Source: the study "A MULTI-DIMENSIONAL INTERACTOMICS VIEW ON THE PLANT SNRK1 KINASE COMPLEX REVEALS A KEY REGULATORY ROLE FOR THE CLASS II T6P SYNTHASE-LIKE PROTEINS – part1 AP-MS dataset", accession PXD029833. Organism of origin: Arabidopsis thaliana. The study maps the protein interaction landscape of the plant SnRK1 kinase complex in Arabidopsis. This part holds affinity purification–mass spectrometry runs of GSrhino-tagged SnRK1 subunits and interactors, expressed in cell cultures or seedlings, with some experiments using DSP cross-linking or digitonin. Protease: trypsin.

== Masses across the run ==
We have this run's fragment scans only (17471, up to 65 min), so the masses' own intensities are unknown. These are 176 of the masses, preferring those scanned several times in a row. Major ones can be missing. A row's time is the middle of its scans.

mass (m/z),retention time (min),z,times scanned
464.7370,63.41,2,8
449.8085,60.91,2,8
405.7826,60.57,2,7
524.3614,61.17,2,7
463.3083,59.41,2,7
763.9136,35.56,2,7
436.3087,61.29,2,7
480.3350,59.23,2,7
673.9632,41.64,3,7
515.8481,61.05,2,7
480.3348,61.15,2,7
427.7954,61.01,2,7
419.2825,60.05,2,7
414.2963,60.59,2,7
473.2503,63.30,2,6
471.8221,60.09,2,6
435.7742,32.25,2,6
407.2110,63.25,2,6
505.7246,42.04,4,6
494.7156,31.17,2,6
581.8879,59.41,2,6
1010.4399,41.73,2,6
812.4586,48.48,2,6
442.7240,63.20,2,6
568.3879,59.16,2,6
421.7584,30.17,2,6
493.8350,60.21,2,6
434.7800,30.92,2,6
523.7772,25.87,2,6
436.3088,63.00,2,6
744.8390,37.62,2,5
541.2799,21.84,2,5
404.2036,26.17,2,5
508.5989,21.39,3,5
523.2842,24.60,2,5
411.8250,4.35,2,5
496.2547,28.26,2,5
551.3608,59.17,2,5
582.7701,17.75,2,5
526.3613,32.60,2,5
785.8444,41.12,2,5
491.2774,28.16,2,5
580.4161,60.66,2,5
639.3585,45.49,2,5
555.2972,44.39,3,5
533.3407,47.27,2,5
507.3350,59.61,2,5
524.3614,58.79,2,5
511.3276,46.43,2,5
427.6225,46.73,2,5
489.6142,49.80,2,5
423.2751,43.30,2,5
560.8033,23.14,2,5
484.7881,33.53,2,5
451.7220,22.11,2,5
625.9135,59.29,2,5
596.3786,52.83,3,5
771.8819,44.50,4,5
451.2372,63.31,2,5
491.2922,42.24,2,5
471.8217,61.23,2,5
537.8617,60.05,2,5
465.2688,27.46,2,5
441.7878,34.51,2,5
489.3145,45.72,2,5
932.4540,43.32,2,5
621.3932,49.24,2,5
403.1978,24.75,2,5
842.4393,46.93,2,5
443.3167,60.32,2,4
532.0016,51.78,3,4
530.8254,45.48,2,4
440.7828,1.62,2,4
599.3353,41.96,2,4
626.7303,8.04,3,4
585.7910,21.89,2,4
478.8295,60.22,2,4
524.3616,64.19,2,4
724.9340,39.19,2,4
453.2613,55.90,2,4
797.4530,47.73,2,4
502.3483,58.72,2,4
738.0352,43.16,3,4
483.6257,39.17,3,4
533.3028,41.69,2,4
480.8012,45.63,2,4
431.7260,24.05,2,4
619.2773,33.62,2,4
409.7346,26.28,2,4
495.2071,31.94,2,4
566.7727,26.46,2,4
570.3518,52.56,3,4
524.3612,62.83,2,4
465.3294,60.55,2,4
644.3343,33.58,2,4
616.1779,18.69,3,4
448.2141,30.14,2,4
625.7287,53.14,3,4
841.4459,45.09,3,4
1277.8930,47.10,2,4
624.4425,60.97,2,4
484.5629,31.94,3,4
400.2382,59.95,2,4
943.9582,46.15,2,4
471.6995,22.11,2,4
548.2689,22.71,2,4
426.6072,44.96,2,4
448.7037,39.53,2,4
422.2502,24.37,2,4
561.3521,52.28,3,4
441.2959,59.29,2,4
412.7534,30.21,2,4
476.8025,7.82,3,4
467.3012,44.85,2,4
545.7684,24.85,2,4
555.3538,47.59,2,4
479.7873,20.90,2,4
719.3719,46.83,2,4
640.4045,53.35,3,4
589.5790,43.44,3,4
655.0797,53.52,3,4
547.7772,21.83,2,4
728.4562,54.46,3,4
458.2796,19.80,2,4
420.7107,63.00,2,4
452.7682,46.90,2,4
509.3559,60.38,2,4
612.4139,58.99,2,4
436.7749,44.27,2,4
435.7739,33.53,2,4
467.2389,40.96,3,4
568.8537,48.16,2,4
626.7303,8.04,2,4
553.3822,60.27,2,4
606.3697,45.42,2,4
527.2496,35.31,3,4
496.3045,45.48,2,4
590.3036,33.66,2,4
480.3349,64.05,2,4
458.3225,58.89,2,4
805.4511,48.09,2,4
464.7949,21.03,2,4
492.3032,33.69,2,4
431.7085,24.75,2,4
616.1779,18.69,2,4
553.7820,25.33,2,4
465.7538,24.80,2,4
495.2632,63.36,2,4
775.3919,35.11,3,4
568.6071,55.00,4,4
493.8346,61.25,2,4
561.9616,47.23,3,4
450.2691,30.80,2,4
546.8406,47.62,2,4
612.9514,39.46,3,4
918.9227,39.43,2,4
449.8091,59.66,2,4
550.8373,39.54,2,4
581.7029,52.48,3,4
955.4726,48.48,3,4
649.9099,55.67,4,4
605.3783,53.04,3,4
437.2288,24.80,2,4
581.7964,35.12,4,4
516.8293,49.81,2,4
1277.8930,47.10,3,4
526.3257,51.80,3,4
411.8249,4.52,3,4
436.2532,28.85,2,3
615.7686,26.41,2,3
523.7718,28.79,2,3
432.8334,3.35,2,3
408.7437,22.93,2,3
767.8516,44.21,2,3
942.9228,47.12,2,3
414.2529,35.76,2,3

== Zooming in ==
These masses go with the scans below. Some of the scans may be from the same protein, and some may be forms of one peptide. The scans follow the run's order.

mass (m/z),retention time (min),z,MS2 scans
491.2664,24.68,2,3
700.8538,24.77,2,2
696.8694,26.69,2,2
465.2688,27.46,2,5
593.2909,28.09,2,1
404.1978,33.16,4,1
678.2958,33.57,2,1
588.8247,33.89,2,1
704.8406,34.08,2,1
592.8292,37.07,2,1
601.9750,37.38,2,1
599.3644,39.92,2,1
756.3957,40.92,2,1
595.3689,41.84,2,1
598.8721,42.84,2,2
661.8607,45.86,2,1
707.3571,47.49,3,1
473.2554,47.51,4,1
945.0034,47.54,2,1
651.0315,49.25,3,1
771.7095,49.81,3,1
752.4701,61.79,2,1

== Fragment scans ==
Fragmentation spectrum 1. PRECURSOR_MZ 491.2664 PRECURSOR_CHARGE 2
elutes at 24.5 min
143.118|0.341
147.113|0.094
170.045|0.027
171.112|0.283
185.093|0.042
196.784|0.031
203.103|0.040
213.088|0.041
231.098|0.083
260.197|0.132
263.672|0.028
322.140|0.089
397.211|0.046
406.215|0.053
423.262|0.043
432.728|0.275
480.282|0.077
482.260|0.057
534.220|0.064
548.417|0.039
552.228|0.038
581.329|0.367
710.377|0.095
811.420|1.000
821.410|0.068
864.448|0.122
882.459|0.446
Match: VATETGYLK
ID confidence: 99%
Source protein: Uncharacterized protein (At4g27380, A0A178V2S0)
Peak identities: a2 at 143.118, y1 at 147.113, b2 at 171.112, int TE-28 at 203.103, int TE-18 at 213.088, int TE at 231.098, y2 at 260.197, int TGY at 322.140, y7-18^2+ at 397.211, y7^2+ at 406.215, y3 at 423.262, y8-18^2+ at 432.728, y4 at 480.282, parent-18^2+ at 482.260, y5 at 581.329, y6 at 710.377, y7 at 811.420, y8-18 at 864.448, y8 at 882.459

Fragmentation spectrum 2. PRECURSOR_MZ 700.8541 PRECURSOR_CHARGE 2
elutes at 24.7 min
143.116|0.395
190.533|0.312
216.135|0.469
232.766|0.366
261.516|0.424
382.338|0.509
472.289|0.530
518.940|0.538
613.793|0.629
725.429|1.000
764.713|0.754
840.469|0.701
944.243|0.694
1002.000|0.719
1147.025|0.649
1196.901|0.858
Match: SKDETDGPVPLSR
ID confidence: 90%
Source protein: Uncharacterized protein (AN1_LOCUS16360, A0A654FJB8)
Peak identities: b2 at 216.135, y4 at 472.289, b12^2+ at 613.793, y7 at 725.429, y8 at 840.469

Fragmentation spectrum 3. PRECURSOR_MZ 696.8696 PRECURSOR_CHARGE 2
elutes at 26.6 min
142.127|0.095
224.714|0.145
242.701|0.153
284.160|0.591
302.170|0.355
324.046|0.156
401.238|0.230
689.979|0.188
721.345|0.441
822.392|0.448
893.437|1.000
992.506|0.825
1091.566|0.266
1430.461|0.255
Match: STIVVATGTTTGER
ID confidence: 90%
Source protein: FCS-Like Zinc finger 5 (FLZ5, Q8VY80)
Peak identities: b3-18 at 284.160, b3 at 302.170, b4 at 401.238, y7 at 721.345, y8 at 822.392, y9 at 893.437, y10 at 992.506, y11 at 1091.566

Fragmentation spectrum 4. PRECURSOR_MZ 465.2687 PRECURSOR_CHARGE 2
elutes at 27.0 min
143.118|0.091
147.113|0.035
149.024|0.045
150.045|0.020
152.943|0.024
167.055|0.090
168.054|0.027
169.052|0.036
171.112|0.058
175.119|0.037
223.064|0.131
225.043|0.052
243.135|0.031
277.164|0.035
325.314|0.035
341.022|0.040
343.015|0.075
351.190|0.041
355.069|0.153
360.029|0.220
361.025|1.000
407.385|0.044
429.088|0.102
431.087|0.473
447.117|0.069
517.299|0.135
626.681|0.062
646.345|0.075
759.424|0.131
Match: AVIEIQEK
ID confidence: 75%
Source protein: T1N6.14 protein (At1g01730, Q9LQ83), if the peptide is right
Peak identities: a2 at 143.118, y1 at 147.113, b2 at 171.112, y4 at 517.299, y5 at 646.345, y6 at 759.424

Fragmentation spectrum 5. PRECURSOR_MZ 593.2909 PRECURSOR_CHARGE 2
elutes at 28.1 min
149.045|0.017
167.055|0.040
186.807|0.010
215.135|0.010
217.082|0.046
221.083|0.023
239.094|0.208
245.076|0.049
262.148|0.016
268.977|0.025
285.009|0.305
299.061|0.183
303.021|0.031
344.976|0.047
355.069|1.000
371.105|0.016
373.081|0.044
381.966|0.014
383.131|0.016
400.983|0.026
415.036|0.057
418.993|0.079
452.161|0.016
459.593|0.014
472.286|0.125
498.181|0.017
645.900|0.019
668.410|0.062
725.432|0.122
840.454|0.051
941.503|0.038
Against scan 2, the neutral mass is about 215.13 Da lighter. The peaks in common include scan 2's y4, y7 and y8.
Match: DETDGPVPLSR
ID confidence: 99%
Source protein: Uncharacterized protein (AN1_LOCUS16360, A0A654FJB8)
Peak identities: a2 at 217.082, b2 at 245.076, y2 at 262.148, y4 at 472.286, y6 at 668.410, y7 at 725.432, y8 at 840.454, y9 at 941.503

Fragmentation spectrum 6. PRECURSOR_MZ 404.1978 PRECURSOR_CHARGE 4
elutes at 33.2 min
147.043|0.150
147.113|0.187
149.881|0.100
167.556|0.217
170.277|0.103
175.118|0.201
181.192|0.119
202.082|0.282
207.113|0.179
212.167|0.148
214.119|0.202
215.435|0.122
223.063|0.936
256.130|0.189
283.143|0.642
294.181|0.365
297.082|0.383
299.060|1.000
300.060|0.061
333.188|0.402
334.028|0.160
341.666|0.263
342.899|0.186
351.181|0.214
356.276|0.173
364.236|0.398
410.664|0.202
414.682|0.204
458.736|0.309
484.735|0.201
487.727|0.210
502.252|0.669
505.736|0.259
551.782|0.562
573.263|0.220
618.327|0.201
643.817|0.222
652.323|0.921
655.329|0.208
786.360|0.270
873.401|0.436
Match: YFSNVSVRDDHFK
ID confidence: 99%
Source protein: Expressed protein (At2g36930, Q9SJL4)
Peak identities: y1 at 147.113, a2 at 283.143, y2 at 294.181, y7^2+ at 458.736, y8^2+ at 502.252, y9^2+ at 551.782, y11^2+ at 652.323

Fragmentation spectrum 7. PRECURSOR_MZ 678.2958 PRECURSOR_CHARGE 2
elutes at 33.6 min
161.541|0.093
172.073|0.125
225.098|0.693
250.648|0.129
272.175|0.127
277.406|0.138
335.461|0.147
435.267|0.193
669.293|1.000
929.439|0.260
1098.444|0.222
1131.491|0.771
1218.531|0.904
Match: HSSDYSEDFLR
ID confidence: 90%
Source protein: FCS-Like Zinc finger 5 (FLZ5, Q8VY80)
Peak identities: b2 at 225.098, y3 at 435.267, parent-18^2+ at 669.293, y7 at 929.439, y9 at 1131.491, y10 at 1218.531

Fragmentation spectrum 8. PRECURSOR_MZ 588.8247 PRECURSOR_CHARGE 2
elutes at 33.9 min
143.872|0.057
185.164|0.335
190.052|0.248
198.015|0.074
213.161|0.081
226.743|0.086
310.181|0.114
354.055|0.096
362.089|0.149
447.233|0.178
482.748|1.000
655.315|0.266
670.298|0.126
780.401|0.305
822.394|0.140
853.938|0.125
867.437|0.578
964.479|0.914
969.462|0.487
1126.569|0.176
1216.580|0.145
Match: VLPSGIYHYK
ID confidence: 99%
Source protein: SNF1-related protein kinase regulatory subunit beta-1 (KINB1, Q84VQ1)
Peak identities: a2 at 185.164, b2 at 213.161, y2 at 310.181, y3 at 447.233, y8^2+ at 482.748, int PSGIYH at 655.315, y6 at 780.401, y7 at 867.437, y8 at 964.479

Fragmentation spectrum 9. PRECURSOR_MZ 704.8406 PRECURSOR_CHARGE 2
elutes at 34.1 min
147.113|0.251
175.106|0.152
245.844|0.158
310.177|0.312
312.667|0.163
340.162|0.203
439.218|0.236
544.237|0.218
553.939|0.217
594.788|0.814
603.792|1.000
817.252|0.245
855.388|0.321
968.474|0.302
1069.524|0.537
Match: TTHTITWEEYK
ID confidence: 90%
Could also be: TTHTLTWEEYK, probability 10%
The sequence fits with Ile and with Leu.
Source protein: Uncharacterized protein (AN1_LOCUS16360, A0A654FJB8)
Peak identities under the best match: y1 at 147.113, a2 at 175.106, y2 at 310.177, b3 at 340.162, y3 at 439.218, y9-18^2+ at 594.788, y9^2+ at 603.792, y6 at 855.388, y7 at 968.474, y8 at 1069.524

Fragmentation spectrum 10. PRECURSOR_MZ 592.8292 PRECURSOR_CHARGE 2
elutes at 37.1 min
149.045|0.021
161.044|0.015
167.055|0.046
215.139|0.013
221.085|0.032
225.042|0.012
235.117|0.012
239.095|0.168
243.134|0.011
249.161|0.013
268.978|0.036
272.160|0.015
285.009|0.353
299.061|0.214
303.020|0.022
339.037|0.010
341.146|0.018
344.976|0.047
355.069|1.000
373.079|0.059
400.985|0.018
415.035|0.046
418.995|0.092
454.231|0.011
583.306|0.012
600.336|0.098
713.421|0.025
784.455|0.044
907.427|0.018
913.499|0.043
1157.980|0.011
Match: SAIEALPENLK
ID confidence: 90%
Source protein: hypothetical protein (At4g05400, A0A384LFU6)
Peak identities: b3 at 272.160, b5-18 at 454.231, y5-17 at 583.306, y5 at 600.336, y6 at 713.421, y7 at 784.455, y8 at 913.499

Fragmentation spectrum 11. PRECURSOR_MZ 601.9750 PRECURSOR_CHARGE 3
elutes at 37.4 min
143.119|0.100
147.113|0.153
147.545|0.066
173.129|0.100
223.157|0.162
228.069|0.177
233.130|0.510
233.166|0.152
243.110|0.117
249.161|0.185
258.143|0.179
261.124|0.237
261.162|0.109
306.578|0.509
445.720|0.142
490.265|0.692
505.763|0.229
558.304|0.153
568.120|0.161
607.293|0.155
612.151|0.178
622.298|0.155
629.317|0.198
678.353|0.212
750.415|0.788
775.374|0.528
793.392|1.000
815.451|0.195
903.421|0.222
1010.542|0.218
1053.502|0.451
Match: LDRGYTSPYFITNQK isolated at M+1
ID confidence: 90%
Source protein: Chaperonin CPN60, mitochondrial (CPN60, P29197)
Peak identities: y1 at 147.113, int PY-28 at 233.130, int FI-28 at 233.166, int NQ at 243.110, y2-17 at 258.143, int PY at 261.124, int FI at 261.162, b8^2+ at 445.720, y4 at 490.265, y8^2+ at 505.763, y6 at 750.415, b7-18 at 775.374, b7 at 793.392, y8 at 1010.542, b9 at 1053.502

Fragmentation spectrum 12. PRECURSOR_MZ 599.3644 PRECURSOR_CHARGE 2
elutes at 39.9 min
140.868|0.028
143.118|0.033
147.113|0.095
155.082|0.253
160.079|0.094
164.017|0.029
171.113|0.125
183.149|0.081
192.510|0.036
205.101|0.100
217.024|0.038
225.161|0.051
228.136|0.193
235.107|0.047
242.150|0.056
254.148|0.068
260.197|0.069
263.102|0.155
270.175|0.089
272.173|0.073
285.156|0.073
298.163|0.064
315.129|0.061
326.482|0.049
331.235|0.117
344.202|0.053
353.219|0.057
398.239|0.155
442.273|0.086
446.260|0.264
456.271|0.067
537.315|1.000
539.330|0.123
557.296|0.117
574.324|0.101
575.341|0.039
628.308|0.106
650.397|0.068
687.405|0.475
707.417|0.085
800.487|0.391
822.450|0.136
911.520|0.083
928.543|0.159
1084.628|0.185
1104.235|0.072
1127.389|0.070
Match: IGVQIIQN(deam)ALK
ID confidence: 99%
Source protein: Chaperonin CPN60, mitochondrial (CPN60, P29197) (or a close relative)
Peak identities: a2 at 143.118, y1 at 147.113, b2 at 171.113, int VQ at 228.136, int QI at 242.150, y2 at 260.197, int GVQ at 285.156, int QN(deam)A at 315.129, y3 at 331.235, y6^2+ at 344.202, b4 at 398.239, y4 at 446.260, y5-17 at 557.296, y5 at 574.324, y6 at 687.405, y7 at 800.487, y8-17 at 911.520, y8 at 928.543, y10 at 1084.628

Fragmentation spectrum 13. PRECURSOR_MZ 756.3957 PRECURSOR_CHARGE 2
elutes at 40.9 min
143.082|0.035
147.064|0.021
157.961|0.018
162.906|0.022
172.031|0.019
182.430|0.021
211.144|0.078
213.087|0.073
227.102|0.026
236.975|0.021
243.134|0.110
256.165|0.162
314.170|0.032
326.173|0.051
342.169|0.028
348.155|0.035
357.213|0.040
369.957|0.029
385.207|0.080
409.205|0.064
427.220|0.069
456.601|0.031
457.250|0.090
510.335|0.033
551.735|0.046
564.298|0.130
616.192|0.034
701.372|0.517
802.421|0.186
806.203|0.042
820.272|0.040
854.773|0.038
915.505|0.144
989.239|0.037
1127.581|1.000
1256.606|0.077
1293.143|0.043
Match: AALEPDLTPFPANR
ID confidence: 99%
Source protein: hypothetical protein (At4g05400, A0A384LFU6)
Peak identities: b2 at 143.082, int PD at 213.087, int EP at 227.102, int LE at 243.134, b3 at 256.165, int ALE at 314.170, int PDL at 326.173, a4 at 357.213, b4 at 385.207, int PDLT at 427.220, y4 at 457.250, y10^2+ at 564.298, y6 at 701.372, y7 at 802.421, y8 at 915.505, y10 at 1127.581

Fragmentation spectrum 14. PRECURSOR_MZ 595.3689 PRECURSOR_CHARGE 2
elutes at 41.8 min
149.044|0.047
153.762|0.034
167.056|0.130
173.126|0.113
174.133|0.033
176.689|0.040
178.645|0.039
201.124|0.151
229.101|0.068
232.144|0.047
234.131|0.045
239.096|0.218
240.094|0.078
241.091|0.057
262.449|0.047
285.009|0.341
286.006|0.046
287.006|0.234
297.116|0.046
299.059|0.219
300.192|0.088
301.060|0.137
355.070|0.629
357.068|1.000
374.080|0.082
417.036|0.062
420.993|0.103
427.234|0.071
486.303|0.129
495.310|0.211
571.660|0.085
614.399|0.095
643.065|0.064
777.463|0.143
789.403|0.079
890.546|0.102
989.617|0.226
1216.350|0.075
Match: TVVLYKPLTR
ID confidence: 99%
Source protein: SNF1-related protein kinase regulatory subunit beta-1 (KINB1, Q84VQ1)
Peak identities: a2 at 173.126, b2 at 201.124, b3 at 300.192, y4 at 486.303, y8^2+ at 495.310, y5 at 614.399, y6 at 777.463, y7 at 890.546, y8 at 989.617

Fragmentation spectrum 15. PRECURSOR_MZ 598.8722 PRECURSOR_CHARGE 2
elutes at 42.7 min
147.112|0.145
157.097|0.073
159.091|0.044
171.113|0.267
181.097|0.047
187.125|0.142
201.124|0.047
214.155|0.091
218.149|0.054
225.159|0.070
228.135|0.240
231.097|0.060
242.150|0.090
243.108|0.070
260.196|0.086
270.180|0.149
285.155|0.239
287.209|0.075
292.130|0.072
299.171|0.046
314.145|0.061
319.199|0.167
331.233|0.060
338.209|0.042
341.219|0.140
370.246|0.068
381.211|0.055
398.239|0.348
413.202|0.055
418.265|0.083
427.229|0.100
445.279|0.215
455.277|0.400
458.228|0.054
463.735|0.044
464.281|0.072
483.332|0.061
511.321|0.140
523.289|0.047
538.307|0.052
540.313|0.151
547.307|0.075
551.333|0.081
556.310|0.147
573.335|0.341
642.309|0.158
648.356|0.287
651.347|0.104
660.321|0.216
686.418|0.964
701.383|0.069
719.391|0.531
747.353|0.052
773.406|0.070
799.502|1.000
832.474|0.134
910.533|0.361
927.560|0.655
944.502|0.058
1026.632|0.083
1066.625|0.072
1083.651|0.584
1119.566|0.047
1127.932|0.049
Compared with scan 12, this peptide measures about 0.98 Da lighter. Recurring here: that scan's b2, b4, y1, y2 and y3. Shifted by that mass: scan 12's y4 to 445.279, y5 to 573.335, y6 to 686.418, y7 to 799.502, y8 to 927.560.
Match: IGVQIIQNALK
ID confidence: 99%
Source protein: Chaperonin CPN60, mitochondrial (CPN60, P29197) (or a close relative)
Peak identities: y1 at 147.112, int GV at 157.097, b2 at 171.113, int QI-28 at 214.155, int VQ at 228.135, int QI at 242.150, int QN at 243.108, y2 at 260.196, b3 at 270.180, int GVQ at 285.155, int NAL at 299.171, int QNA at 314.145, y3 at 331.233, int VQI at 341.219, a4 at 370.246, b4-17 at 381.211, b4 at 398.239, int IQNA at 427.229, y4 at 445.279, y8^2+ at 464.281, a5 at 483.332, b5 at 511.321, y5-17 at 556.310, y5 at 573.335, y6 at 686.418, y7 at 799.502, y8-17 at 910.533, y8 at 927.560, y9 at 1026.632, y10-17 at 1066.625, y10 at 1083.651

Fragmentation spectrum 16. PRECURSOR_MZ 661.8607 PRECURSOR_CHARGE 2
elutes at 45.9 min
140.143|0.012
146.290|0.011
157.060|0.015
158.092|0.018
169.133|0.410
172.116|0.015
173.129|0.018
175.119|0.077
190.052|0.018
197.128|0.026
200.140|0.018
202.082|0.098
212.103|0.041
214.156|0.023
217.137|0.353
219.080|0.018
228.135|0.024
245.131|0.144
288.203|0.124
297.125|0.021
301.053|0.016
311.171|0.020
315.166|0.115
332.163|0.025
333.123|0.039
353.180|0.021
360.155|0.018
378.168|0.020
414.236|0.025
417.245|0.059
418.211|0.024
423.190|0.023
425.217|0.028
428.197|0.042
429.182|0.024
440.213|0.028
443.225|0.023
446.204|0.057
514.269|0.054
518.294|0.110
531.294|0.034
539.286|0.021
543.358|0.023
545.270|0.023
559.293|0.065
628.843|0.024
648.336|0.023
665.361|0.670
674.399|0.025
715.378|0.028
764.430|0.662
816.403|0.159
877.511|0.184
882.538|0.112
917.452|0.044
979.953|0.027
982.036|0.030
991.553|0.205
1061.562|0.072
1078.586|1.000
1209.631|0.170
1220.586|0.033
Match: LMSNLVFTELR
ID confidence: 99%
Source protein: Expressed protein (At2g36930, Q9SJL4)
Peak identities: y1-17 at 158.092, y1 at 175.119, int NL-28 at 200.140, int SN at 202.082, a2 at 217.137, int MS at 219.080, int NL at 228.135, b2 at 245.131, y2 at 288.203, int SNL at 315.166, b3 at 332.163, int MSN at 333.123, int FTE-18 at 360.155, int FTE at 378.168, int SNLV at 414.236, y3 at 417.245, a4 at 418.211, b4-18 at 428.197, b4-17 at 429.182, b4 at 446.204, y4 at 518.294, a5 at 531.294, b5 at 559.293, y5-17 at 648.336, y5 at 665.361, y6 at 764.430, y7 at 877.511, y8 at 991.553, y9-17 at 1061.562, y9 at 1078.586, y10 at 1209.631

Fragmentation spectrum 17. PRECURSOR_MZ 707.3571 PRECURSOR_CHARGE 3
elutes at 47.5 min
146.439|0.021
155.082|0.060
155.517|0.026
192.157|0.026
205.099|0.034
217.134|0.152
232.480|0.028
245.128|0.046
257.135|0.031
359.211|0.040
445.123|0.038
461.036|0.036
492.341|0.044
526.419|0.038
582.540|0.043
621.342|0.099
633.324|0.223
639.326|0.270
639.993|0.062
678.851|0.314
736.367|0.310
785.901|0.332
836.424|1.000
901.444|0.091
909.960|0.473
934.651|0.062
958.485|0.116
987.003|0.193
Match: FGPFTVDDRPGEQWISLR
ID confidence: 90%
Source protein: Defective in cullin neddylation protein (AT9943_LOCUS1372, A0A7G2DTI4)
Peak identities: int GP at 155.082, b2 at 205.099, int PF-28 at 217.134, int PF at 245.128, y10^2+ at 621.342, y16^3+ at 639.326, y11^2+ at 678.851, y12^2+ at 736.367, y13^2+ at 785.901, y14^2+ at 836.424, y15-17^2+ at 901.444, y15^2+ at 909.960, y16^2+ at 958.485, y17^2+ at 987.003

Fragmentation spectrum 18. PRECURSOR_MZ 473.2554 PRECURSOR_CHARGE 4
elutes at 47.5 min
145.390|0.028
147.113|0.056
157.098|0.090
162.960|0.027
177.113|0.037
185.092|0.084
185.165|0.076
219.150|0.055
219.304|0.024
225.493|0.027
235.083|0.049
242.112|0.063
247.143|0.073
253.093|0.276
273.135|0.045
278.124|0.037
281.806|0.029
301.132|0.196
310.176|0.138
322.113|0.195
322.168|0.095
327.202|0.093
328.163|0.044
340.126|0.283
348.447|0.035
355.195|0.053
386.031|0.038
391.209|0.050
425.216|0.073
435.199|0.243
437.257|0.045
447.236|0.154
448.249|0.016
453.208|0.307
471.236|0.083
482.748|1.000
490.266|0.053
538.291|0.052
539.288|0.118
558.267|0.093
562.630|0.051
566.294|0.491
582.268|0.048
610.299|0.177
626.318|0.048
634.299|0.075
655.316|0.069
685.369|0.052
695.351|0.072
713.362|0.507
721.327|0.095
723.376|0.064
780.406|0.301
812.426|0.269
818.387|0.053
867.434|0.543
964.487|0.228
Match: DHSILFVLPSGIYHYK isolated at M+1
ID confidence: 99%
Source protein: SNF1-related protein kinase regulatory subunit beta-1 (KINB1, Q84VQ1)
Peak identities: y1 at 147.113, int PS-28 at 157.098, int PS at 185.092, int FV-28 at 219.150, b2-18 at 235.083, int PSG at 242.112, int FV at 247.143, b2 at 253.093, int YH-28 at 273.135, int YH at 301.132, y2 at 310.176, b3-18 at 322.113, y8^3+ at 322.168, b3 at 340.126, int LPSG at 355.195, y7-18^2+ at 425.216, b4-18 at 435.199, y3 at 447.236, b4 at 453.208, int GIYH at 471.236, y8^2+ at 482.748, y9^2+ at 539.288, b5 at 566.294, y4 at 610.299, int PSGIYH at 655.316, a6 at 685.369, b6-18 at 695.351, b6 at 713.362, y5 at 723.376, y6 at 780.406, b7 at 812.426, y7 at 867.434, y8 at 964.487

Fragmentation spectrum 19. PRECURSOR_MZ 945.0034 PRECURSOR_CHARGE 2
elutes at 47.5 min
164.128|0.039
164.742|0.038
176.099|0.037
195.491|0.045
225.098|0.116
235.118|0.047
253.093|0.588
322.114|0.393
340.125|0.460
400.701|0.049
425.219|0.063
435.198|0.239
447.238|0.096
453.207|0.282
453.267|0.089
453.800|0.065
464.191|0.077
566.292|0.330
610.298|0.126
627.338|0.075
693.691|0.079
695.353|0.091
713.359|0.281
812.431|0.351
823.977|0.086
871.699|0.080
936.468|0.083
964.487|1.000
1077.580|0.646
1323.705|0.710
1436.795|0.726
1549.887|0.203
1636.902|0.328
Match: DHSILFVLPSGIYHYK
ID confidence: 99%
Source protein: SNF1-related protein kinase regulatory subunit beta-1 (KINB1, Q84VQ1)
Peak identities: a2 at 225.098, b2 at 253.093, b3-18 at 322.114, b3 at 340.125, b4-18 at 435.198, y3 at 447.238, b4 at 453.207, int YHY at 464.191, b5 at 566.292, y4 at 610.298, b6-18 at 695.353, b6 at 713.359, b7 at 812.431, y8 at 964.487, y9 at 1077.580, y11 at 1323.705, y12 at 1436.795, y13 at 1549.887, y14 at 1636.902

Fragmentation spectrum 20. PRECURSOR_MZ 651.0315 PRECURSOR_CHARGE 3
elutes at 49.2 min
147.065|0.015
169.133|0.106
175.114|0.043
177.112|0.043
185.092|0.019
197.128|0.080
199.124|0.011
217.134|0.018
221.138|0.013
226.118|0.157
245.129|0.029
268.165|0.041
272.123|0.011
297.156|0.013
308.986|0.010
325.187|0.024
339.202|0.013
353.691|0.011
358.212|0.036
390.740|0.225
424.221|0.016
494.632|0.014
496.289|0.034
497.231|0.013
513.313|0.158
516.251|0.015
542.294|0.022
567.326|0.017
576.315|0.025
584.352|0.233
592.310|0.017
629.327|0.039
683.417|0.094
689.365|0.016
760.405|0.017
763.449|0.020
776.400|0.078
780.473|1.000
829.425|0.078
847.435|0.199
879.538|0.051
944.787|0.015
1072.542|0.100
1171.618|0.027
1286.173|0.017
Match: SPSPFLFAPQVPVAPLQR
ID confidence: 99%
Source protein: SNF1-related protein kinase regulatory subunit beta-1 (KINB1, Q84VQ1)
Peak identities: int VP-28 at 169.133, b2 at 185.092, int VP at 197.128, int PF-28 at 217.134, int PQ at 226.118, int PF at 245.129, int PVA at 268.165, b3 at 272.123, int APQ at 297.156, int PQV at 325.187, int PLQ at 339.202, int PFL at 358.212, y7^2+ at 390.740, y4-17 at 496.289, y4 at 513.313, b5 at 516.251, int PSPFL at 542.294, y5-17 at 567.326, int PFLFA at 576.315, y5 at 584.352, b6 at 629.327, y6 at 683.417, int PSPFLF at 689.365, y7-17 at 763.449, b7 at 776.400, y7 at 780.473, b8-18 at 829.425, b8 at 847.435, y8 at 879.538, b10 at 1072.542, b11 at 1171.618

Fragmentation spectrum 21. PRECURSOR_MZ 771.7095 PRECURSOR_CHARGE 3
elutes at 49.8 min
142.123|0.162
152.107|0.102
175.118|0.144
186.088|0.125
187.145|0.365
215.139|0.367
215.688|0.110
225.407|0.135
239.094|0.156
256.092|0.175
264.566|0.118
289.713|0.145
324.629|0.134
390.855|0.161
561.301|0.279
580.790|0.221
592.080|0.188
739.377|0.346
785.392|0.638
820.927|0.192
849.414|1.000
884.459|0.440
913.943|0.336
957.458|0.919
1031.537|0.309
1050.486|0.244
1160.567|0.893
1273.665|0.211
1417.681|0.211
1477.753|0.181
Match: LTGQSEGYGFIEFVSHSVAER
ID confidence: 99%
Source protein: Polyadenylate-binding protein RBP45A (RBP45A, Q9FPJ8)
Peak identities: y1 at 175.118, int GQ at 186.088, a2 at 187.145, b2 at 215.139, y5 at 561.301, y10^2+ at 580.790, y13^2+ at 739.377, y7 at 785.392, y15^2+ at 849.414, y8 at 884.459, y16^2+ at 913.943, y17^2+ at 957.458, y9 at 1031.537, y10 at 1160.567, y11 at 1273.665, y13 at 1477.753

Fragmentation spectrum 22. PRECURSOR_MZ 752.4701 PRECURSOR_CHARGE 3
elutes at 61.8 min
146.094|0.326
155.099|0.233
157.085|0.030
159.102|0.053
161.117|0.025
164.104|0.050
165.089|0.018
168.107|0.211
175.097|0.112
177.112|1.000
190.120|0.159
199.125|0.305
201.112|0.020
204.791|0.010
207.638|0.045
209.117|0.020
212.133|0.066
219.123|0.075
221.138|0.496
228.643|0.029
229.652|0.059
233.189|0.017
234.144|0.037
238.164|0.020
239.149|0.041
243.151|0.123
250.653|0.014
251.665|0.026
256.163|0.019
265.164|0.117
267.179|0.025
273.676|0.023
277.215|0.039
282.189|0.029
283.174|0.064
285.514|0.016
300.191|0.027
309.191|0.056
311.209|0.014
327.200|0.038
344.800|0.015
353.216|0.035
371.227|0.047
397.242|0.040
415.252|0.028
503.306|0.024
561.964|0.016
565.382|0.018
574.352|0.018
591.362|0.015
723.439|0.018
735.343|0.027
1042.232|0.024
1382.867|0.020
Match: no peptide assigned

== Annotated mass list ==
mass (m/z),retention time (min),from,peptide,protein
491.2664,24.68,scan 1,VATETGYLK,Uncharacterized protein (A0A178V2S0)
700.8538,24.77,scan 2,SKDETDGPVPLSR,Uncharacterized protein (A0A654FJB8)
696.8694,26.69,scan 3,STIVVATGTTTGER,FLZ5
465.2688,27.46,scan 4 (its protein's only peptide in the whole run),AVIEIQEK (uncertain),"T1N6.14 protein (Q9LQ83), if the peptide is right (rests on one peptide)"
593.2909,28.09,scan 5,DETDGPVPLSR,Uncharacterized protein (A0A654FJB8)
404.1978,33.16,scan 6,YFSNVSVRDDHFK,Expressed protein (Q9SJL4)
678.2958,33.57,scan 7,HSSDYSEDFLR,FLZ5
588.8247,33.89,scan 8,VLPSGIYHYK,KINB1
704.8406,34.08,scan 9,TTHTITWEEYK,Uncharacterized protein (A0A654FJB8)
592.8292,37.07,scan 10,SAIEALPENLK,hypothetical protein (A0A384LFU6)
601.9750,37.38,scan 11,LDRGYTSPYFITNQK isolated at M+1,CPN60
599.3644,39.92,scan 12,IGVQIIQN(deam)ALK,CPN60 (or a close relative)
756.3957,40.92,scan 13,AALEPDLTPFPANR,hypothetical protein (A0A384LFU6)
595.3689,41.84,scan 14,TVVLYKPLTR,KINB1
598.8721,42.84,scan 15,IGVQIIQNALK,CPN60 (or a close relative)
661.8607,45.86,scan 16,LMSNLVFTELR,Expressed protein (Q9SJL4)
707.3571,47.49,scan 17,FGPFTVDDRPGEQWISLR,Defective in cullin neddylation protein (A0A7G2DTI4)
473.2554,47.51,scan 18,DHSILFVLPSGIYHYK isolated at M+1,KINB1
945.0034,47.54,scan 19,DHSILFVLPSGIYHYK,KINB1
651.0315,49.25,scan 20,SPSPFLFAPQVPVAPLQR,KINB1
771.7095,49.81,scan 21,LTGQSEGYGFIEFVSHSVAER,RBP45A
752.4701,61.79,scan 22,no label,-

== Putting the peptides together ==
- Scans 2, 5 and 9: 3 peptides of Uncharacterized protein (AN1_LOCUS16360, A0A654FJB8). These scans cover residues 49-59 and 167-179 of its 186 residues.
- Scans 3 and 7: 2 peptides of FCS-Like Zinc finger 5 (FLZ5, Q8VY80). These scans cover residues 70-80 and 129-142 of its 147 residues.
- Scans 6 and 16: 2 peptides of Expressed protein (At2g36930, Q9SJL4). These scans cover residues 66-78 and 115-125 of its 198 residues.
- Scans 8, 14, 18, 19 and 20: 4 peptides of SNF1-related protein kinase regulatory subunit beta-1 (KINB1, Q84VQ1). These scans cover residues 57-74, 134-149 and 274-283 of its 283 residues.
- Scans 10 and 13: 2 peptides of hypothetical protein (At4g05400, A0A384LFU6). These scans cover residues 195-205 and 207-220 of its 250 residues.
- Scans 11, 12 and 15: 2 peptides of Chaperonin CPN60, mitochondrial (CPN60, P29197). These scans cover residues 225-239 and 468-478 of its 577 residues. 1 of the peptides could also come from a close relative.